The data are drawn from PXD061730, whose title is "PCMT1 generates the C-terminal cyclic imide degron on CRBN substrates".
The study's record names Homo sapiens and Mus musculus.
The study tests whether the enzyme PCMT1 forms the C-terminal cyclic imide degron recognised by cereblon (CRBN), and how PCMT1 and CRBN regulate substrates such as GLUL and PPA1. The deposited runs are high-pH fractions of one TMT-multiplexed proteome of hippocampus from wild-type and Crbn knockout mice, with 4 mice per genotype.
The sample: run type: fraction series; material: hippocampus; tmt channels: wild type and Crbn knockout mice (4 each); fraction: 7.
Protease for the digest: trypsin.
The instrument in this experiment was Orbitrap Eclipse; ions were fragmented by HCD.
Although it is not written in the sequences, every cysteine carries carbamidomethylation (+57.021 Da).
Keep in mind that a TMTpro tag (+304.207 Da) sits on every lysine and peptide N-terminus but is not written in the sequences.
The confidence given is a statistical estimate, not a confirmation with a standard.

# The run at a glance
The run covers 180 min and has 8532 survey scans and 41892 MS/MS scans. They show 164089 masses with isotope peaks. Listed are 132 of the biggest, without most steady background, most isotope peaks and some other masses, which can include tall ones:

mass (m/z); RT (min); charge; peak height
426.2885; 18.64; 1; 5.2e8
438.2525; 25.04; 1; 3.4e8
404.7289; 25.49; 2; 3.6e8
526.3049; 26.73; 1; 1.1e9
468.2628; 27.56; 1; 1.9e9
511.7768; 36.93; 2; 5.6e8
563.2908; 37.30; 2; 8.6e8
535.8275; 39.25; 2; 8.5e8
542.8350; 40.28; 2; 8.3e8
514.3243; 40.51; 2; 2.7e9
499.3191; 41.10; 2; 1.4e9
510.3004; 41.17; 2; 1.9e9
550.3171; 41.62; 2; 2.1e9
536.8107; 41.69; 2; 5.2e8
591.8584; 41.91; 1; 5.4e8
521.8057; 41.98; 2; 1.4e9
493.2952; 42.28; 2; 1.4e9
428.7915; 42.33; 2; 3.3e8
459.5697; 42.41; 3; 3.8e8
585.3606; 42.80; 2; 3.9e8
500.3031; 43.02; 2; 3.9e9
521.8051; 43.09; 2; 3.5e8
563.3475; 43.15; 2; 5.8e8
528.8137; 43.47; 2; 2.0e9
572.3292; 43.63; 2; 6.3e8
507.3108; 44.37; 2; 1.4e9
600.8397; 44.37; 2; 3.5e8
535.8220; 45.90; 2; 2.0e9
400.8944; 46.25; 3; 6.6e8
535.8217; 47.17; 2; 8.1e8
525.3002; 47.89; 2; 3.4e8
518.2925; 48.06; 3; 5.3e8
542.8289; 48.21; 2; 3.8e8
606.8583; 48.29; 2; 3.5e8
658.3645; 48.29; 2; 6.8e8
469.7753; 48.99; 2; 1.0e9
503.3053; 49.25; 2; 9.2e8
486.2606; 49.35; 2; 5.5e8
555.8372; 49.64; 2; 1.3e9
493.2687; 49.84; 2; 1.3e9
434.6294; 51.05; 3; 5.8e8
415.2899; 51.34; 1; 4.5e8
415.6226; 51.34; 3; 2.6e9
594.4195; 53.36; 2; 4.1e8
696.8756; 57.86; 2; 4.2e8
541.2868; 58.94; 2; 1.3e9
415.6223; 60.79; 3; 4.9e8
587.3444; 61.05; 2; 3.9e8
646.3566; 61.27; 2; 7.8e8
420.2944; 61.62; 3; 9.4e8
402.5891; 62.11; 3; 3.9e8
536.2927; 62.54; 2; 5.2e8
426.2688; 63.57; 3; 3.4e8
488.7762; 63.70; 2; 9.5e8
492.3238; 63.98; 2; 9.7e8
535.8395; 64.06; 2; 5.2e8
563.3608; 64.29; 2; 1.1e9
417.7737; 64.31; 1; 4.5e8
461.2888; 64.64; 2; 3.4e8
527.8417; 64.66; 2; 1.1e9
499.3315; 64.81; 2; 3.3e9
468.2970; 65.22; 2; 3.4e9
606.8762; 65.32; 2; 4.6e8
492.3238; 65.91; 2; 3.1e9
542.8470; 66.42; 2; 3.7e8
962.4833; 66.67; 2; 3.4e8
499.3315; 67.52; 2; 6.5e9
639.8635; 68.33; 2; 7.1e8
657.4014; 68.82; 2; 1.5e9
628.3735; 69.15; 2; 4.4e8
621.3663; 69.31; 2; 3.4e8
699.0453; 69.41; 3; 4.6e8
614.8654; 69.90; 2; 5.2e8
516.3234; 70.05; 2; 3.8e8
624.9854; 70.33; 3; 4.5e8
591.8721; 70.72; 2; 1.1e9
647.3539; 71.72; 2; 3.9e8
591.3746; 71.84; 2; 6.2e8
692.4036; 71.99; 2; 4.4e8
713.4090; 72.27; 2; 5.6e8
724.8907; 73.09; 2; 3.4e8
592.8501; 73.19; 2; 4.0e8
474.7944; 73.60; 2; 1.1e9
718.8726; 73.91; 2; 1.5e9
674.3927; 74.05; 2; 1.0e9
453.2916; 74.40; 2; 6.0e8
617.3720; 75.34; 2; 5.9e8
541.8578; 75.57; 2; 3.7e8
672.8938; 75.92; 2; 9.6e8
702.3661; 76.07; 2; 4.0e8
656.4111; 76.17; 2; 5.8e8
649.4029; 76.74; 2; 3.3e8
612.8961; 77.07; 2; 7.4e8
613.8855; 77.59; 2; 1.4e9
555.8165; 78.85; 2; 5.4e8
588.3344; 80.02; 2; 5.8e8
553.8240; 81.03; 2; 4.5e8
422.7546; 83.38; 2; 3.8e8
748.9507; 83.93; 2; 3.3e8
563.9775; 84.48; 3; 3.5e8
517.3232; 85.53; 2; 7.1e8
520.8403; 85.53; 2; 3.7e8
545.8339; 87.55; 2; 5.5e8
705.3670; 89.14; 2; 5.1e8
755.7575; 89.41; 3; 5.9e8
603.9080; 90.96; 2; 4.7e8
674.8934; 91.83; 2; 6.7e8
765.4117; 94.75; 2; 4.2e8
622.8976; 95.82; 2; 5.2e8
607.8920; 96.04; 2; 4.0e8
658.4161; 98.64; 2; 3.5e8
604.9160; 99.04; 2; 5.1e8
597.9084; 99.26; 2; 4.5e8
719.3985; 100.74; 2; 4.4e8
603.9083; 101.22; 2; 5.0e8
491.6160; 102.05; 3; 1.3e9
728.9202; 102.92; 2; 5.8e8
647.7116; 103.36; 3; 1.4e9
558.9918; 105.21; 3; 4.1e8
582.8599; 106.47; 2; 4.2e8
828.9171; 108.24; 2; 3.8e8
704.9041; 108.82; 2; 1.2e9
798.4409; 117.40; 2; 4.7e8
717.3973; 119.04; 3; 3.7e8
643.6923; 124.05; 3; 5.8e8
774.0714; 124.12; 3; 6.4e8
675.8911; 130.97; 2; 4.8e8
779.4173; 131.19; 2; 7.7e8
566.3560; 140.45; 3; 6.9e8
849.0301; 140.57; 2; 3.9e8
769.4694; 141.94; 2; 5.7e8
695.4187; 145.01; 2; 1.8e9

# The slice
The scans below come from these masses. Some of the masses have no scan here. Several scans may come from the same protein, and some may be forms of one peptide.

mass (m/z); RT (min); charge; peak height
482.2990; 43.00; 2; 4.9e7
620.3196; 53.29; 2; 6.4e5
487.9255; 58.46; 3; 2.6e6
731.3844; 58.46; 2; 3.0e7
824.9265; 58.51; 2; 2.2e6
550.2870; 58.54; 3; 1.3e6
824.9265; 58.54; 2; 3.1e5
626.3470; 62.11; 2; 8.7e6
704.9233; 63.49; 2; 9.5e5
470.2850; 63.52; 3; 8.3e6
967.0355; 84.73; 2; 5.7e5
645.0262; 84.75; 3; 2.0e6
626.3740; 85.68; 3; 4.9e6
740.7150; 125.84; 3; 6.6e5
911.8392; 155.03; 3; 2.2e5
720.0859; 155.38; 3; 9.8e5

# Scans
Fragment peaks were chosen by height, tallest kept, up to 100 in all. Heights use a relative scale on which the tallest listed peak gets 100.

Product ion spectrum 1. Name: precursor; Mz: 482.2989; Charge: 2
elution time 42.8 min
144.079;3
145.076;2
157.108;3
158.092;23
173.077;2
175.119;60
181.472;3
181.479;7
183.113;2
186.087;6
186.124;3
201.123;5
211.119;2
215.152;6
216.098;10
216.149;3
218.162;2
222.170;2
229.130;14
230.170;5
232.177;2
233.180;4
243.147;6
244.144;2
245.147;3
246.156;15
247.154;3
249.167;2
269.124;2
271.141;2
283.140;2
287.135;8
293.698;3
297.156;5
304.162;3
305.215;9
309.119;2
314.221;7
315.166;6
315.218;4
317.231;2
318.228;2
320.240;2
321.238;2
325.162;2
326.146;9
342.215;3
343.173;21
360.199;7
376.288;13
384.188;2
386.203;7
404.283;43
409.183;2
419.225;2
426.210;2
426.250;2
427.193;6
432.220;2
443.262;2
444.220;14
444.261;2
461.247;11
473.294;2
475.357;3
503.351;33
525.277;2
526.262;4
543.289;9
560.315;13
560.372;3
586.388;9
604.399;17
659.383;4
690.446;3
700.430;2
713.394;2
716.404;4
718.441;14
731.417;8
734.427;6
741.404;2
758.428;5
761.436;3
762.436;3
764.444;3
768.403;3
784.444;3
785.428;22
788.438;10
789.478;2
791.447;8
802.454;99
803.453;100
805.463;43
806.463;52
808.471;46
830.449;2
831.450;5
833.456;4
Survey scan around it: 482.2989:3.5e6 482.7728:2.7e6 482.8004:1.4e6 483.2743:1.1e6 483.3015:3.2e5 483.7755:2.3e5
Interpreted peaks: 175.119 is y1 | 246.156 is y2 | 360.199 is y4 | 560.315 is y6 | 404.283 is b1 | 604.399 is b3 | 718.441 is b5 | 789.478 is b6 | 157.108 is y1-H2O | 158.092 is y1-NH3 | 229.130 is y2-NH3 | 343.173 is y4-NH3 | 543.289 is y6-NH3 | 586.388 is b3-H2O | 700.430 is b5-H2O | 376.288 is a1 | 690.446 is a5 | 473.294 is precursor-H2O 2+ | 186.087 is int(GGA) | 315.166 is int(LSGG) | 305.215 is cleaved tag
Matches:
1) VLSGGAR | 60%
2) other | 40%
Source protein: Uncharacterized protein (Dlst, Q8BHN4), if the peptide is right

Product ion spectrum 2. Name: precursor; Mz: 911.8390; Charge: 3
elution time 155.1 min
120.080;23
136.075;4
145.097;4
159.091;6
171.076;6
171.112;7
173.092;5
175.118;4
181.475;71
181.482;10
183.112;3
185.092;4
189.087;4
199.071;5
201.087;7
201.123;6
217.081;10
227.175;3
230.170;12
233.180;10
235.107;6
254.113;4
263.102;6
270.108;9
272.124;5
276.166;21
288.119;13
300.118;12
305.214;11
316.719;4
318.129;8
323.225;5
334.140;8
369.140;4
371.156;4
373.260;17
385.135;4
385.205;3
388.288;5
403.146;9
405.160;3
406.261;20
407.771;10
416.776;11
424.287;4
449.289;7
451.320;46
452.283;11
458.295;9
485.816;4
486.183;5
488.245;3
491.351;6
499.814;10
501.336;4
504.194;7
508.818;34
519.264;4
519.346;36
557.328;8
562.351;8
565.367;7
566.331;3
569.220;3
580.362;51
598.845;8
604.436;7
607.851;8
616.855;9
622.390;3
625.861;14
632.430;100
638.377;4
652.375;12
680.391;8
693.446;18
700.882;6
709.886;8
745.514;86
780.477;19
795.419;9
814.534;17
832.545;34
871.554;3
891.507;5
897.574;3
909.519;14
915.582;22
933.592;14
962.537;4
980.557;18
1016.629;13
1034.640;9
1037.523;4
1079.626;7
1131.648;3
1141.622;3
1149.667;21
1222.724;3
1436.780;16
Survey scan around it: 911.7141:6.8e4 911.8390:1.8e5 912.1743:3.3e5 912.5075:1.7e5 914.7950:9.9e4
Interpreted peaks: 451.320 is y1 | 580.362 is y2 | 693.446 is y3 | 780.477 is y4 | 909.519 is y5 | 980.557 is y6 | 1079.626 is y7 | 406.261 is b1 | 519.346 is b2 | 632.430 is b3 | 745.514 is b4 | 832.545 is b5 | 933.592 is b6 | 1034.640 is b7 | 1149.667 is b8 | 1436.780 is b11 | 562.351 is y2-H2O | 891.507 is y5-H2O | 501.336 is b2-H2O | 814.534 is b5-H2O | 915.582 is b6-H2O | 1016.629 is b7-H2O | 1131.648 is b8-H2O | 491.351 is a2 | 604.436 is a3 | 145.097 is int(TA-CO) | 171.076 is int(ST-H2O) | 171.112 is int(AV) | 173.092 is int(TA) | 183.112 is int(LS-H2O) | 189.087 is int(ST) | 199.071 is int(TD-H2O) | 201.087 is int(AE) | 201.123 is int(LS) | 217.081 is int(TD) | 227.175 is int(IL) | 235.107 is int(DF-CO) | 263.102 is int(DF) | 270.108 is int(DTA-H2O) | 288.119 is int(DTA) | 300.118 is int(TTD-H2O) | 318.129 is int(TTD) | 334.140 is int(ADF) | 403.146 is int(DTAD) | 405.160 is int(STTD) | 120.080 is imm F | 305.214 is cleaved tag
Matches:
1) TILLSTTDTADFAVAESLEK | 99%
Source protein: Afadin (Afdn, Q9QZQ1)

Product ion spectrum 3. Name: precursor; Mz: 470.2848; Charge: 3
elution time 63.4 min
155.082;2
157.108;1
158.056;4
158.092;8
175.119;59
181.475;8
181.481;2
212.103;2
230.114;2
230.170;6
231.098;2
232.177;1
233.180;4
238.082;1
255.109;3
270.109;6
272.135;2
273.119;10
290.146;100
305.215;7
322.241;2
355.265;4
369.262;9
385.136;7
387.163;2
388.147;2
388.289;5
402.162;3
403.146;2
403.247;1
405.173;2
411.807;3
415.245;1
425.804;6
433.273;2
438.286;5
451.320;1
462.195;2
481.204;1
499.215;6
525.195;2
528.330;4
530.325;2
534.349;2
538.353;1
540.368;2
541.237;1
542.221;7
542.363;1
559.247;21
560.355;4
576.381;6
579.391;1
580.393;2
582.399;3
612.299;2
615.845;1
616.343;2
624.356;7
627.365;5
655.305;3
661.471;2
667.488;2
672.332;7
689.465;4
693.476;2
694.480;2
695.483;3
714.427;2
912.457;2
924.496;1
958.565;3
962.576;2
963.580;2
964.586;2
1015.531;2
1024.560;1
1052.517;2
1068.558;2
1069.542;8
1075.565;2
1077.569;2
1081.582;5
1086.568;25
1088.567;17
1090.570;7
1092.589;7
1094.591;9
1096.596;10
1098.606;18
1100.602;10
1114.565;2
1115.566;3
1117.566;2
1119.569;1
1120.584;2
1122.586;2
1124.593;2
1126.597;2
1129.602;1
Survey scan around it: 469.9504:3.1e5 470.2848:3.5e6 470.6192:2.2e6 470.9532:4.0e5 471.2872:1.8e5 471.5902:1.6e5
Interpreted peaks: 175.119 is y1 | 290.146 is y2 | 405.173 is y3 | 462.195 is y4 | 559.247 is y5 | 672.332 is y6 | 369.262 is b1 2+ | 425.804 is b2 2+ | 560.355 is b5 2+ | 157.108 is y1-H2O | 158.092 is y1-NH3 | 272.135 is y2-H2O | 273.119 is y2-NH3 | 387.163 is y3-H2O | 388.147 is y3-NH3 | 541.237 is y5-H2O | 542.221 is y5-NH3 | 655.305 is y6-NH3 | 155.082 is int(PG) | 270.109 is int(PGD) | 385.136 is int(PGDD) | 305.215 is cleaved tag
Matches:
1) KLPGDDR | 99%
Source protein: Afadin (Afdn, Q9QZQ1)

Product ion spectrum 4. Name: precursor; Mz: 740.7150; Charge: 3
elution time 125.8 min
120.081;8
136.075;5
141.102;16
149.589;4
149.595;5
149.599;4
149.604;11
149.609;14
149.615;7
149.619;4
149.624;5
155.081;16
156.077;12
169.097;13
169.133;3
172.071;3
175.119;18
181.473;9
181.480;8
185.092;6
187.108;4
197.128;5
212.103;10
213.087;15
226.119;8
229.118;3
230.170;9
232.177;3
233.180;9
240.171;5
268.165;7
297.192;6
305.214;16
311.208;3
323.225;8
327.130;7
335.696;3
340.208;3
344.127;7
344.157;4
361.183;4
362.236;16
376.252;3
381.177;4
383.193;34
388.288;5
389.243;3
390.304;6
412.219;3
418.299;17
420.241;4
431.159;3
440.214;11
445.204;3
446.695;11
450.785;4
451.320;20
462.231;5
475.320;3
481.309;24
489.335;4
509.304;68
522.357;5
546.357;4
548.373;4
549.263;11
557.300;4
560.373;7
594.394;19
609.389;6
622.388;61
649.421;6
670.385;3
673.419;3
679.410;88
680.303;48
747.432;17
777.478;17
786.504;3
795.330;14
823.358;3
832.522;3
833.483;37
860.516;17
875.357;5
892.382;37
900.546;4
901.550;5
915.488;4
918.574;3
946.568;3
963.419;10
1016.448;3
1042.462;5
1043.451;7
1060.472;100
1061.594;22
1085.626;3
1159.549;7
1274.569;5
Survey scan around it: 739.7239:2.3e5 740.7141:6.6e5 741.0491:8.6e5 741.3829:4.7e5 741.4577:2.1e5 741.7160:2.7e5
Interpreted peaks: 175.119 is y1 | 361.183 is y3 | 462.231 is y4 | 549.263 is y5 | 680.303 is y6 | 795.330 is y7 | 892.382 is y8 | 446.695 is y8 2+ | 963.419 is y9 | 1060.472 is y10 | 1159.549 is y11 | 1274.569 is y12 | 362.236 is b1 | 509.304 is b2 | 622.388 is b3 | 679.410 is b4 | 833.483 is b6 | 946.568 is b7 | 1061.594 is b8 | 344.157 is y3-NH3 | 445.204 is y4-NH3 | 875.357 is y8-NH3 | 1042.462 is y10-H2O | 1043.451 is y10-NH3 | 481.309 is a2 | 594.394 is a3 | 918.574 is a7 | 141.102 is int(PA-CO) | 155.081 is int(GP) | 169.097 is int(PA) | 169.133 is int(VP-CO) | 185.092 is int(PD-CO) | 197.128 is int(VP) | 212.103 is int(GPG) | 213.087 is int(PD) | 229.118 is int(ID) | 268.165 is int(IGP) | 344.127 is int(PDM) | 381.177 is int(PAPD) | 383.193 is int(PGID) | 431.159 is int(PDMS) | 120.081 is imm F | 305.214 is cleaved tag
Matches:
1) GFIGPGIDVPAPDMSTGER | 99%
Source protein: Glutamate dehydrogenase 1, mitochondrial (Glud1, P26443)

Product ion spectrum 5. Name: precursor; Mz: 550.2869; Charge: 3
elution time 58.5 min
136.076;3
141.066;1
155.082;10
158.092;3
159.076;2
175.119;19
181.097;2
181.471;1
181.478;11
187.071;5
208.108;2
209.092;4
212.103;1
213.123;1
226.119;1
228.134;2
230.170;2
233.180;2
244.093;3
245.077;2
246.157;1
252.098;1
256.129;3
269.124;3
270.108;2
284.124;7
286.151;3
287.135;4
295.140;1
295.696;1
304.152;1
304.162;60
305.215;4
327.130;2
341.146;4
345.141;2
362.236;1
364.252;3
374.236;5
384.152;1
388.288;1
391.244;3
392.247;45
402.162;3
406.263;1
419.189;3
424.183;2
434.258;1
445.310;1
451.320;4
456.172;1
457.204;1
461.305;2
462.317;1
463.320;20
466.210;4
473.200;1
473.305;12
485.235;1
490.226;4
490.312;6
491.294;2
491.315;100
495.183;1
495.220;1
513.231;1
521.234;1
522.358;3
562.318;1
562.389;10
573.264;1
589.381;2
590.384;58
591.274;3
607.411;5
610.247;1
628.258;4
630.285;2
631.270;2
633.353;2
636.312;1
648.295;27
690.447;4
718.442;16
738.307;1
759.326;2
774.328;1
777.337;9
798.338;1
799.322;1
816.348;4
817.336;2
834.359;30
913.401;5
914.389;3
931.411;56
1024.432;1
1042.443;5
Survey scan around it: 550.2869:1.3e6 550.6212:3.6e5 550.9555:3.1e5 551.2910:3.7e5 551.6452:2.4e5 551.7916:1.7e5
Interpreted peaks: 175.119 is y1 | 304.162 is y2 | 419.189 is y3 | 490.226 is y4 | 591.274 is y5 | 648.295 is y6 | 777.337 is y7 | 834.359 is y8 | 931.411 is y9 | 466.210 is y9 2+ | 392.247 is b1 | 491.315 is b2 | 590.384 is b3 | 718.442 is b4 | 158.092 is y1-NH3 | 286.151 is y2-H2O | 287.135 is y2-NH3 | 402.162 is y3-NH3 | 473.200 is y4-NH3 | 573.264 is y5-H2O | 630.285 is y6-H2O | 631.270 is y6-NH3 | 759.326 is y7-H2O | 816.348 is y8-H2O | 817.336 is y8-NH3 | 913.401 is y9-H2O | 914.389 is y9-NH3 | 457.204 is y9-H2O 2+ | 1042.443 is y10-NH3 | 521.234 is y10-H2O 2+ | 473.305 is b2-H2O | 364.252 is a1 | 463.320 is a2 | 562.389 is a3 | 690.447 is a4 | 141.066 is int(GT-H2O) | 155.082 is int(PG) | 159.076 is int(GT) | 187.071 is int(GE) | 226.119 is int(QP) | 228.134 is int(VQ) | 244.093 is int(GEG) | 245.077 is int(DE) | 284.124 is int(PGE) | 341.146 is int(PGEG) | 345.141 is int(GEGT) | 513.231 is int(PGEGTA) | 305.215 is cleaved tag
Matches:
1) SVVQPGEGTADER | 99%
Source protein: Regulating synaptic membrane exocytosis protein 1 (Rims1, Q99NE5)

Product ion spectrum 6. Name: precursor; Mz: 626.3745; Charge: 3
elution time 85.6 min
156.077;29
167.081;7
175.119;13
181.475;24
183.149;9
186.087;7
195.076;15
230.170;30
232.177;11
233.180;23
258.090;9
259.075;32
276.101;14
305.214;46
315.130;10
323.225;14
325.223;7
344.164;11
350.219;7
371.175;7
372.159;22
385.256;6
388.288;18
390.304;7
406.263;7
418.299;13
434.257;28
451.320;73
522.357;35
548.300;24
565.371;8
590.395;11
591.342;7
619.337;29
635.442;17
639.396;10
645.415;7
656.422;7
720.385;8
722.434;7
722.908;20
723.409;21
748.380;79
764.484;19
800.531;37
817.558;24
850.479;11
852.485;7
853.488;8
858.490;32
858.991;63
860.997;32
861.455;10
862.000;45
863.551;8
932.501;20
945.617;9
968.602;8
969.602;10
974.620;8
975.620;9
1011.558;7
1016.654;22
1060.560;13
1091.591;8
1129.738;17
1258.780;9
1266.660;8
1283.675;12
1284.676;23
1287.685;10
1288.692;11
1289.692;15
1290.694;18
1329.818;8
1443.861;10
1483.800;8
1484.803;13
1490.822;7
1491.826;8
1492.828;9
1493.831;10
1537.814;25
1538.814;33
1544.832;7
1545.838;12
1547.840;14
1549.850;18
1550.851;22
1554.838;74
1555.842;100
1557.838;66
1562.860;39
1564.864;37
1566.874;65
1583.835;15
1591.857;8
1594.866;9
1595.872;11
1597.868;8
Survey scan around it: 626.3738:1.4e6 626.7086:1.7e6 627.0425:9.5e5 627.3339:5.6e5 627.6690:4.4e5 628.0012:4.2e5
Interpreted peaks: 451.320 is y1 | 817.558 is y4 | 945.617 is y5 | 1016.654 is y6 | 1129.738 is y7 | 565.371 is y7 2+ | 1258.780 is y8 | 1329.818 is y9 | 1443.861 is y10 | 722.434 is y10 2+ | 434.257 is b1 | 548.300 is b2 | 619.337 is b3 | 748.380 is b4 | 932.501 is b6 | 1060.560 is b7 | 590.395 is y2-NH3 | 800.531 is y4-NH3 | 406.263 is a1 | 591.342 is a3 | 720.385 is a4 | 315.130 is int(NAE) | 305.214 is cleaved tag
Matches:
1) ENAELAQPLRK | 99%
Source protein: Afadin (Afdn, Q9QZQ1)

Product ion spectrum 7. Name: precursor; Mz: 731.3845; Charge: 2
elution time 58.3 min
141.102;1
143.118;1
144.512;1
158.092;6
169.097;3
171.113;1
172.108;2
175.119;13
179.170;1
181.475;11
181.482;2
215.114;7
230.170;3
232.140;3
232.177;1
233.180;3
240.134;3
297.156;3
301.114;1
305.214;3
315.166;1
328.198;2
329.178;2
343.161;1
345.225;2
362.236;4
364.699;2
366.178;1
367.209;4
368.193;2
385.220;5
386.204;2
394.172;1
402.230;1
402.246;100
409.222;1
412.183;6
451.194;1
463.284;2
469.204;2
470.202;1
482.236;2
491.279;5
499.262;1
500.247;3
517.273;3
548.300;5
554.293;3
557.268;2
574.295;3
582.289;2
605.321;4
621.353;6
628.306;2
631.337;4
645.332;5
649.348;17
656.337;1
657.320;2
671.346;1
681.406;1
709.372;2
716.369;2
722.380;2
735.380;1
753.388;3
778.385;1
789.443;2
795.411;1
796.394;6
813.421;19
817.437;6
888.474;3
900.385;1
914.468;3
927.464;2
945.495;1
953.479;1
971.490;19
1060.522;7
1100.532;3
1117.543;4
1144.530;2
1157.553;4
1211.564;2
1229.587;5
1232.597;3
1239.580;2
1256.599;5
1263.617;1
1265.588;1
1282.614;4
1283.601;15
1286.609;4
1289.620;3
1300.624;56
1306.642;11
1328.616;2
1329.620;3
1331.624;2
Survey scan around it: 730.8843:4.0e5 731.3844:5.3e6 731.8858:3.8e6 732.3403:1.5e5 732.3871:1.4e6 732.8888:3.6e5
Interpreted peaks: 175.119 is y1 | 232.140 is y2 | 345.225 is y3 | 402.246 is y4 | 517.273 is y5 | 574.295 is y6 | 645.332 is y7 | 716.369 is y8 | 813.421 is y9 | 914.468 is y10 | 971.490 is y11 | 1100.532 is y12 | 362.236 is b1 | 491.279 is b2 | 548.300 is b3 | 649.348 is b4 | 817.437 is b6 | 888.474 is b7 | 945.495 is b8 | 1060.522 is b9 | 1117.543 is b10 | 158.092 is y1-NH3 | 215.114 is y2-NH3 | 328.198 is y3-NH3 | 385.220 is y4-NH3 | 499.262 is y5-H2O | 500.247 is y5-NH3 | 557.268 is y6-NH3 | 628.306 is y7-NH3 | 795.411 is y9-H2O | 796.394 is y9-NH3 | 953.479 is y11-H2O | 631.337 is b4-H2O | 463.284 is a2 | 621.353 is a4 | 789.443 is a6 | 722.380 is precursor-H2O 2+ | 141.102 is int(PA-CO) | 143.118 is int(GL-CO) | 169.097 is int(PA) | 171.113 is int(GL) | 240.134 is int(PAA) | 297.156 is int(PAAG) | 301.114 is int(AGDG) | 343.161 is int(GDGL) | 412.183 is int(PAAGD) | 469.204 is int(PAAGDG) | 305.214 is cleaved tag
Matches:
1) GEGTPAAGDGLGR | 99%
Source protein: Solute carrier family 12 member 2 (Slc12a2, P55012)

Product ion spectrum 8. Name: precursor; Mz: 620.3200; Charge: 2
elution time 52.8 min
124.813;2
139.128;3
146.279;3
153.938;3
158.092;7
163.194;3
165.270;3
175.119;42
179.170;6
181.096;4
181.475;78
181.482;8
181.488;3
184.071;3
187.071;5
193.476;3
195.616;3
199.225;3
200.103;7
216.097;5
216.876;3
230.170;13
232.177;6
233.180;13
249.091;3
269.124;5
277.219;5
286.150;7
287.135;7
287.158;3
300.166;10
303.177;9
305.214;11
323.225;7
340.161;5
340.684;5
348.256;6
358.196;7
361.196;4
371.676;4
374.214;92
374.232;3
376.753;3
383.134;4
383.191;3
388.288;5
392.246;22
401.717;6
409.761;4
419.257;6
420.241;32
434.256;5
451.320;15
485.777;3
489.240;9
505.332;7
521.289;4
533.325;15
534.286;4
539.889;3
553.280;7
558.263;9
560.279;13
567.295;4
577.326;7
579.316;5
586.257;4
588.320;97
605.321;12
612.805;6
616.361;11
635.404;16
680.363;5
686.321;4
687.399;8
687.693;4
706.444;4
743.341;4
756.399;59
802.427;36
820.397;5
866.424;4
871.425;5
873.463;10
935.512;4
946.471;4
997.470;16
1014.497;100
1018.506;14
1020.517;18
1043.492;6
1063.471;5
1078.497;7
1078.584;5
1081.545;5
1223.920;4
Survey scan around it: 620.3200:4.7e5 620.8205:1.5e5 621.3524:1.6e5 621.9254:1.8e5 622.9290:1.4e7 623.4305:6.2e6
Interpreted peaks: 175.119 is y1 | 303.177 is y2 | 374.214 is y3 | 489.240 is y4 | 560.279 is y5 | 820.397 is y7 | 420.241 is b1 | 533.325 is b2 | 680.363 is b3 | 866.424 is b5 | 158.092 is y1-NH3 | 286.150 is y2-NH3 | 756.399 is y7-CH4SO | 616.361 is b3-CH4SO | 687.399 is b4-CH4SO | 802.427 is b5-CH4SO | 873.463 is b6-CH4SO | 392.246 is a1 | 505.332 is a2 | 588.320 is precursor-CH4SO 2+ | 305.214 is cleaved tag
Matches:
1) DLM[Oxidation]ADAQR | 99%
Source protein: Arylsulfatase A (Arsa, P50428)

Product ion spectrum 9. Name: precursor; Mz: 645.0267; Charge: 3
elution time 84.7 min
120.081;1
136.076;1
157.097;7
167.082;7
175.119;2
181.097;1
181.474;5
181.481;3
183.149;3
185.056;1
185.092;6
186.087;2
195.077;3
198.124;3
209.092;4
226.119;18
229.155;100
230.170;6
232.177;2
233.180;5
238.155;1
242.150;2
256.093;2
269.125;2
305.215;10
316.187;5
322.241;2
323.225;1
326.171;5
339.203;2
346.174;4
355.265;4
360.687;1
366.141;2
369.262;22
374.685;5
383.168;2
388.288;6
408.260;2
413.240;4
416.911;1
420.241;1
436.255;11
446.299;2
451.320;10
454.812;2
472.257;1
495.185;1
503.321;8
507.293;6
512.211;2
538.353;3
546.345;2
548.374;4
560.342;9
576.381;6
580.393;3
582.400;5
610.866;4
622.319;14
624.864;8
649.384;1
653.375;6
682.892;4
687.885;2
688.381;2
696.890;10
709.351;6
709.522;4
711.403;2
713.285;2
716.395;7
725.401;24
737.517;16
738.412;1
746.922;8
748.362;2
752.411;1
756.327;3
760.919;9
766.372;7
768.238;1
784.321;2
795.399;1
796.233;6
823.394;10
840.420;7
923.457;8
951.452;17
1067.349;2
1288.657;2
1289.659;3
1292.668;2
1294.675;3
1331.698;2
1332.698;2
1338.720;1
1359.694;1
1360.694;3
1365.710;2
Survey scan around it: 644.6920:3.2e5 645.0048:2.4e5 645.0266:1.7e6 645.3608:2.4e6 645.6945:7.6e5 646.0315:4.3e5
Interpreted peaks: 229.155 is y2 | 316.187 is y3 | 413.240 is y4 | 737.517 is b1 | 369.262 is b1 2+ | 446.299 is b3 2+ | 503.321 is b4 2+ | 560.342 is b5 2+ | 624.864 is b6 2+ | 653.375 is b7 2+ | 696.890 is b8 2+ | 725.401 is b9 2+ | 760.919 is b10 2+ | 687.885 is b8-H2O 2+ | 688.381 is b8-NH3 2+ | 716.395 is b9-H2O 2+ | 752.411 is b10-NH3 2+ | 709.522 is a1 | 157.097 is int(PS-CO) | 167.082 is int(PS-H2O) | 185.092 is int(PS) | 226.119 is int(GAP) | 269.125 is int(PGN) | 383.168 is int(PGNN) | 512.211 is int(PGNNE) | 305.215 is cleaved tag
Matches:
1) KPGNNEGSGAPSPL | 99%
Source protein: Clathrin coat assembly protein AP180 (Snap91, Q61548)

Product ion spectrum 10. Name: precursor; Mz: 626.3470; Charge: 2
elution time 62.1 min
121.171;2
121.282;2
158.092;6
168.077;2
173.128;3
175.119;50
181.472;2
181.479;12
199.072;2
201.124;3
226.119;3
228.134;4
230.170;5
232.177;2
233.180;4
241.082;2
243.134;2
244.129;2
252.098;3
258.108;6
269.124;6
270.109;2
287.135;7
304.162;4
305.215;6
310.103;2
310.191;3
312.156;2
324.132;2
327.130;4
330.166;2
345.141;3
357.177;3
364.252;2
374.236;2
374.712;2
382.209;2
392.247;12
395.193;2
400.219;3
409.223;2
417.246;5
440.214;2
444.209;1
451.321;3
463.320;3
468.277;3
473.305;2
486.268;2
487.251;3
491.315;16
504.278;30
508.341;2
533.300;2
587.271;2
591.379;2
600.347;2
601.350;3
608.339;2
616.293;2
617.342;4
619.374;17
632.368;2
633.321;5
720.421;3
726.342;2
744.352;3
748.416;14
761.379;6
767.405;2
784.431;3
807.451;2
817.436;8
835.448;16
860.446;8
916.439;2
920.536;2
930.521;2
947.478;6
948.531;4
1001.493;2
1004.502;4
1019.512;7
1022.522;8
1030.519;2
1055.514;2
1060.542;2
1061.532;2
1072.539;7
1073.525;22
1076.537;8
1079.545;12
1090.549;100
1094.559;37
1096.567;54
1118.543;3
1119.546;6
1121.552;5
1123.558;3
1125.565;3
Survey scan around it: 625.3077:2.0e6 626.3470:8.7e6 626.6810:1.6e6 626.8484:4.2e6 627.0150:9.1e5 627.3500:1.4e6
Interpreted peaks: 175.119 is y1 | 304.162 is y2 | 417.246 is y3 | 504.278 is y4 | 633.321 is y5 | 761.379 is y6 | 860.446 is y7 | 392.247 is b1 | 491.315 is b2 | 619.374 is b3 | 748.416 is b4 | 835.448 is b5 | 948.531 is b6 | 158.092 is y1-NH3 | 287.135 is y2-NH3 | 400.219 is y3-NH3 | 486.268 is y4-H2O | 487.251 is y4-NH3 | 244.129 is y4-NH3 2+ | 616.293 is y5-NH3 | 744.352 is y6-NH3 | 473.305 is b2-H2O | 817.436 is b5-H2O | 930.521 is b6-H2O | 1060.542 is b7-NH3 | 364.252 is a1 | 463.320 is a2 | 591.379 is a3 | 720.421 is a4 | 807.451 is a5 | 920.536 is a6 | 617.342 is precursor-H2O 2+ | 312.156 is int(ESL-H2O) | 327.130 is int(QES-H2O) | 330.166 is int(ESL) | 345.141 is int(QES) | 357.177 is int(VQE) | 444.209 is int(VQES) | 305.215 is cleaved tag
Matches:
1) SVQESLER | 99%
Source protein: Glutamate dehydrogenase 1, mitochondrial (Glud1, P26443) (or a close relative)

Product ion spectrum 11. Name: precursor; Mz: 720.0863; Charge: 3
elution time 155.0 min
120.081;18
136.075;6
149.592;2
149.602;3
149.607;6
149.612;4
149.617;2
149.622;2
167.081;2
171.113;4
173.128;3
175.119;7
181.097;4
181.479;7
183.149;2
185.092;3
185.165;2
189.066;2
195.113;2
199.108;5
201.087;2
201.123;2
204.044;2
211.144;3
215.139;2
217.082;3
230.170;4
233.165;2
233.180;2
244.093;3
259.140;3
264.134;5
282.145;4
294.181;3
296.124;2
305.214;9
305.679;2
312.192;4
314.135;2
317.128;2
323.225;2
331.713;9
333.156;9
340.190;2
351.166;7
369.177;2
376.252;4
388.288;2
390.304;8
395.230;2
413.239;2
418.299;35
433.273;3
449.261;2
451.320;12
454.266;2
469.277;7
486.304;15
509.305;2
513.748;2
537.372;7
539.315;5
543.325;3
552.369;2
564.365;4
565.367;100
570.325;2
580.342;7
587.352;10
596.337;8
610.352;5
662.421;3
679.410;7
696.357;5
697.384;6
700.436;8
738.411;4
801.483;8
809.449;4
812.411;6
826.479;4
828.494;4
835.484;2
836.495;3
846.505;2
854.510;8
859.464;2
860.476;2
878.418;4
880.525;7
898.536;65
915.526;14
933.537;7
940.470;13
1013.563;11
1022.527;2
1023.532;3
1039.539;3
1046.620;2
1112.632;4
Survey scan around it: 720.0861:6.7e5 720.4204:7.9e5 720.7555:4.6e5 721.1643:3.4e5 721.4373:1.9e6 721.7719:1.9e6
Interpreted peaks: 175.119 is y1 | 486.304 is y4 | 587.352 is y5 | 294.181 is y5 2+ | 700.436 is y6 | 801.483 is y7 | 898.536 is y8 | 1013.563 is y9 | 1112.632 is y10 | 418.299 is b1 | 565.367 is b2 | 662.421 is b3 | 846.505 is b5 | 933.537 is b6 | 1046.620 is b7 | 259.140 is y2-NH3 | 469.277 is y4-NH3 | 570.325 is y5-NH3 | 880.525 is y8-H2O | 828.494 is b5-H2O | 915.526 is b6-H2O | 390.304 is a1 | 537.372 is a2 | 167.081 is int(PS-H2O) | 171.113 is int(PT-CO) | 173.128 is int(SL-CO) | 181.097 is int(PT-H2O) | 183.149 is int(PL-CO) | 185.092 is int(PS) | 195.113 is int(PP) | 199.108 is int(PT) | 201.123 is int(SL) | 211.144 is int(PL) | 215.139 is int(TL) | 264.134 is int(PPS-H2O) | 282.145 is int(PPS) | 296.124 is int(DPT-H2O) | 312.192 is int(PTL) | 314.135 is int(DPT) | 369.177 is int(PPSS) | 413.239 is int(PTLT) | 120.081 is imm F | 305.214 is cleaved tag
Matches:
1) LFPPSSLVDPTLTPLTR | 99%
Source protein: Regulating synaptic membrane exocytosis protein 1 (Rims1, Q99NE5)

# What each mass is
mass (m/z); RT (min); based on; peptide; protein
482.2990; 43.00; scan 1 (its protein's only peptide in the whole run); VLSGGAR (uncertain); Dlst, if the peptide is right (rests on one peptide)
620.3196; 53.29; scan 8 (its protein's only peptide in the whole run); DLM[Oxidation]ADAQR; Arsa (rests on one peptide)
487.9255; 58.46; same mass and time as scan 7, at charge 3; GEGTPAAGDGLGR; Slc12a2
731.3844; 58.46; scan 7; GEGTPAAGDGLGR; Slc12a2
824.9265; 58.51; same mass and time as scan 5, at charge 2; SVVQPGEGTADER; Rims1
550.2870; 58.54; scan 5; SVVQPGEGTADER; Rims1
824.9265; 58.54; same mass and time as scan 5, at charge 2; SVVQPGEGTADER; Rims1
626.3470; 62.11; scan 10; SVQESLER; Glud1 (or a close relative)
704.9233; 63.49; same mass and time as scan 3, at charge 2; KLPGDDR; Afdn
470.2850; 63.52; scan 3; KLPGDDR; Afdn
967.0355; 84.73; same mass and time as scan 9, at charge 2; KPGNNEGSGAPSPL; Snap91
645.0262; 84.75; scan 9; KPGNNEGSGAPSPL; Snap91
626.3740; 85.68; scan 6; ENAELAQPLRK; Afdn
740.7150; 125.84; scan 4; GFIGPGIDVPAPDMSTGER; Glud1
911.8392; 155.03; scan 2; TILLSTTDTADFAVAESLEK; Afdn
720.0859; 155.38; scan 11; LFPPSSLVDPTLTPLTR; Rims1

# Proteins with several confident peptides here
- Scans 2, 3 and 6: 3 peptides of Afadin (Afdn, Q9QZQ1). These scans cover residues 265-284, 993-1003 and 1156-1162 of its 1820 residues.
- Scans 4 and 10: 2 peptides of Glutamate dehydrogenase 1, mitochondrial (Glud1, P26443). These scans cover residues 213-231 and 469-476 of its 558 residues. 1 of the peptides could also come from a close relative.
- Scans 5 and 11: 2 peptides of Regulating synaptic membrane exocytosis protein 1 (Rims1, Q99NE5). These scans cover residues 318-330 and 1429-1445 of its 1463 residues.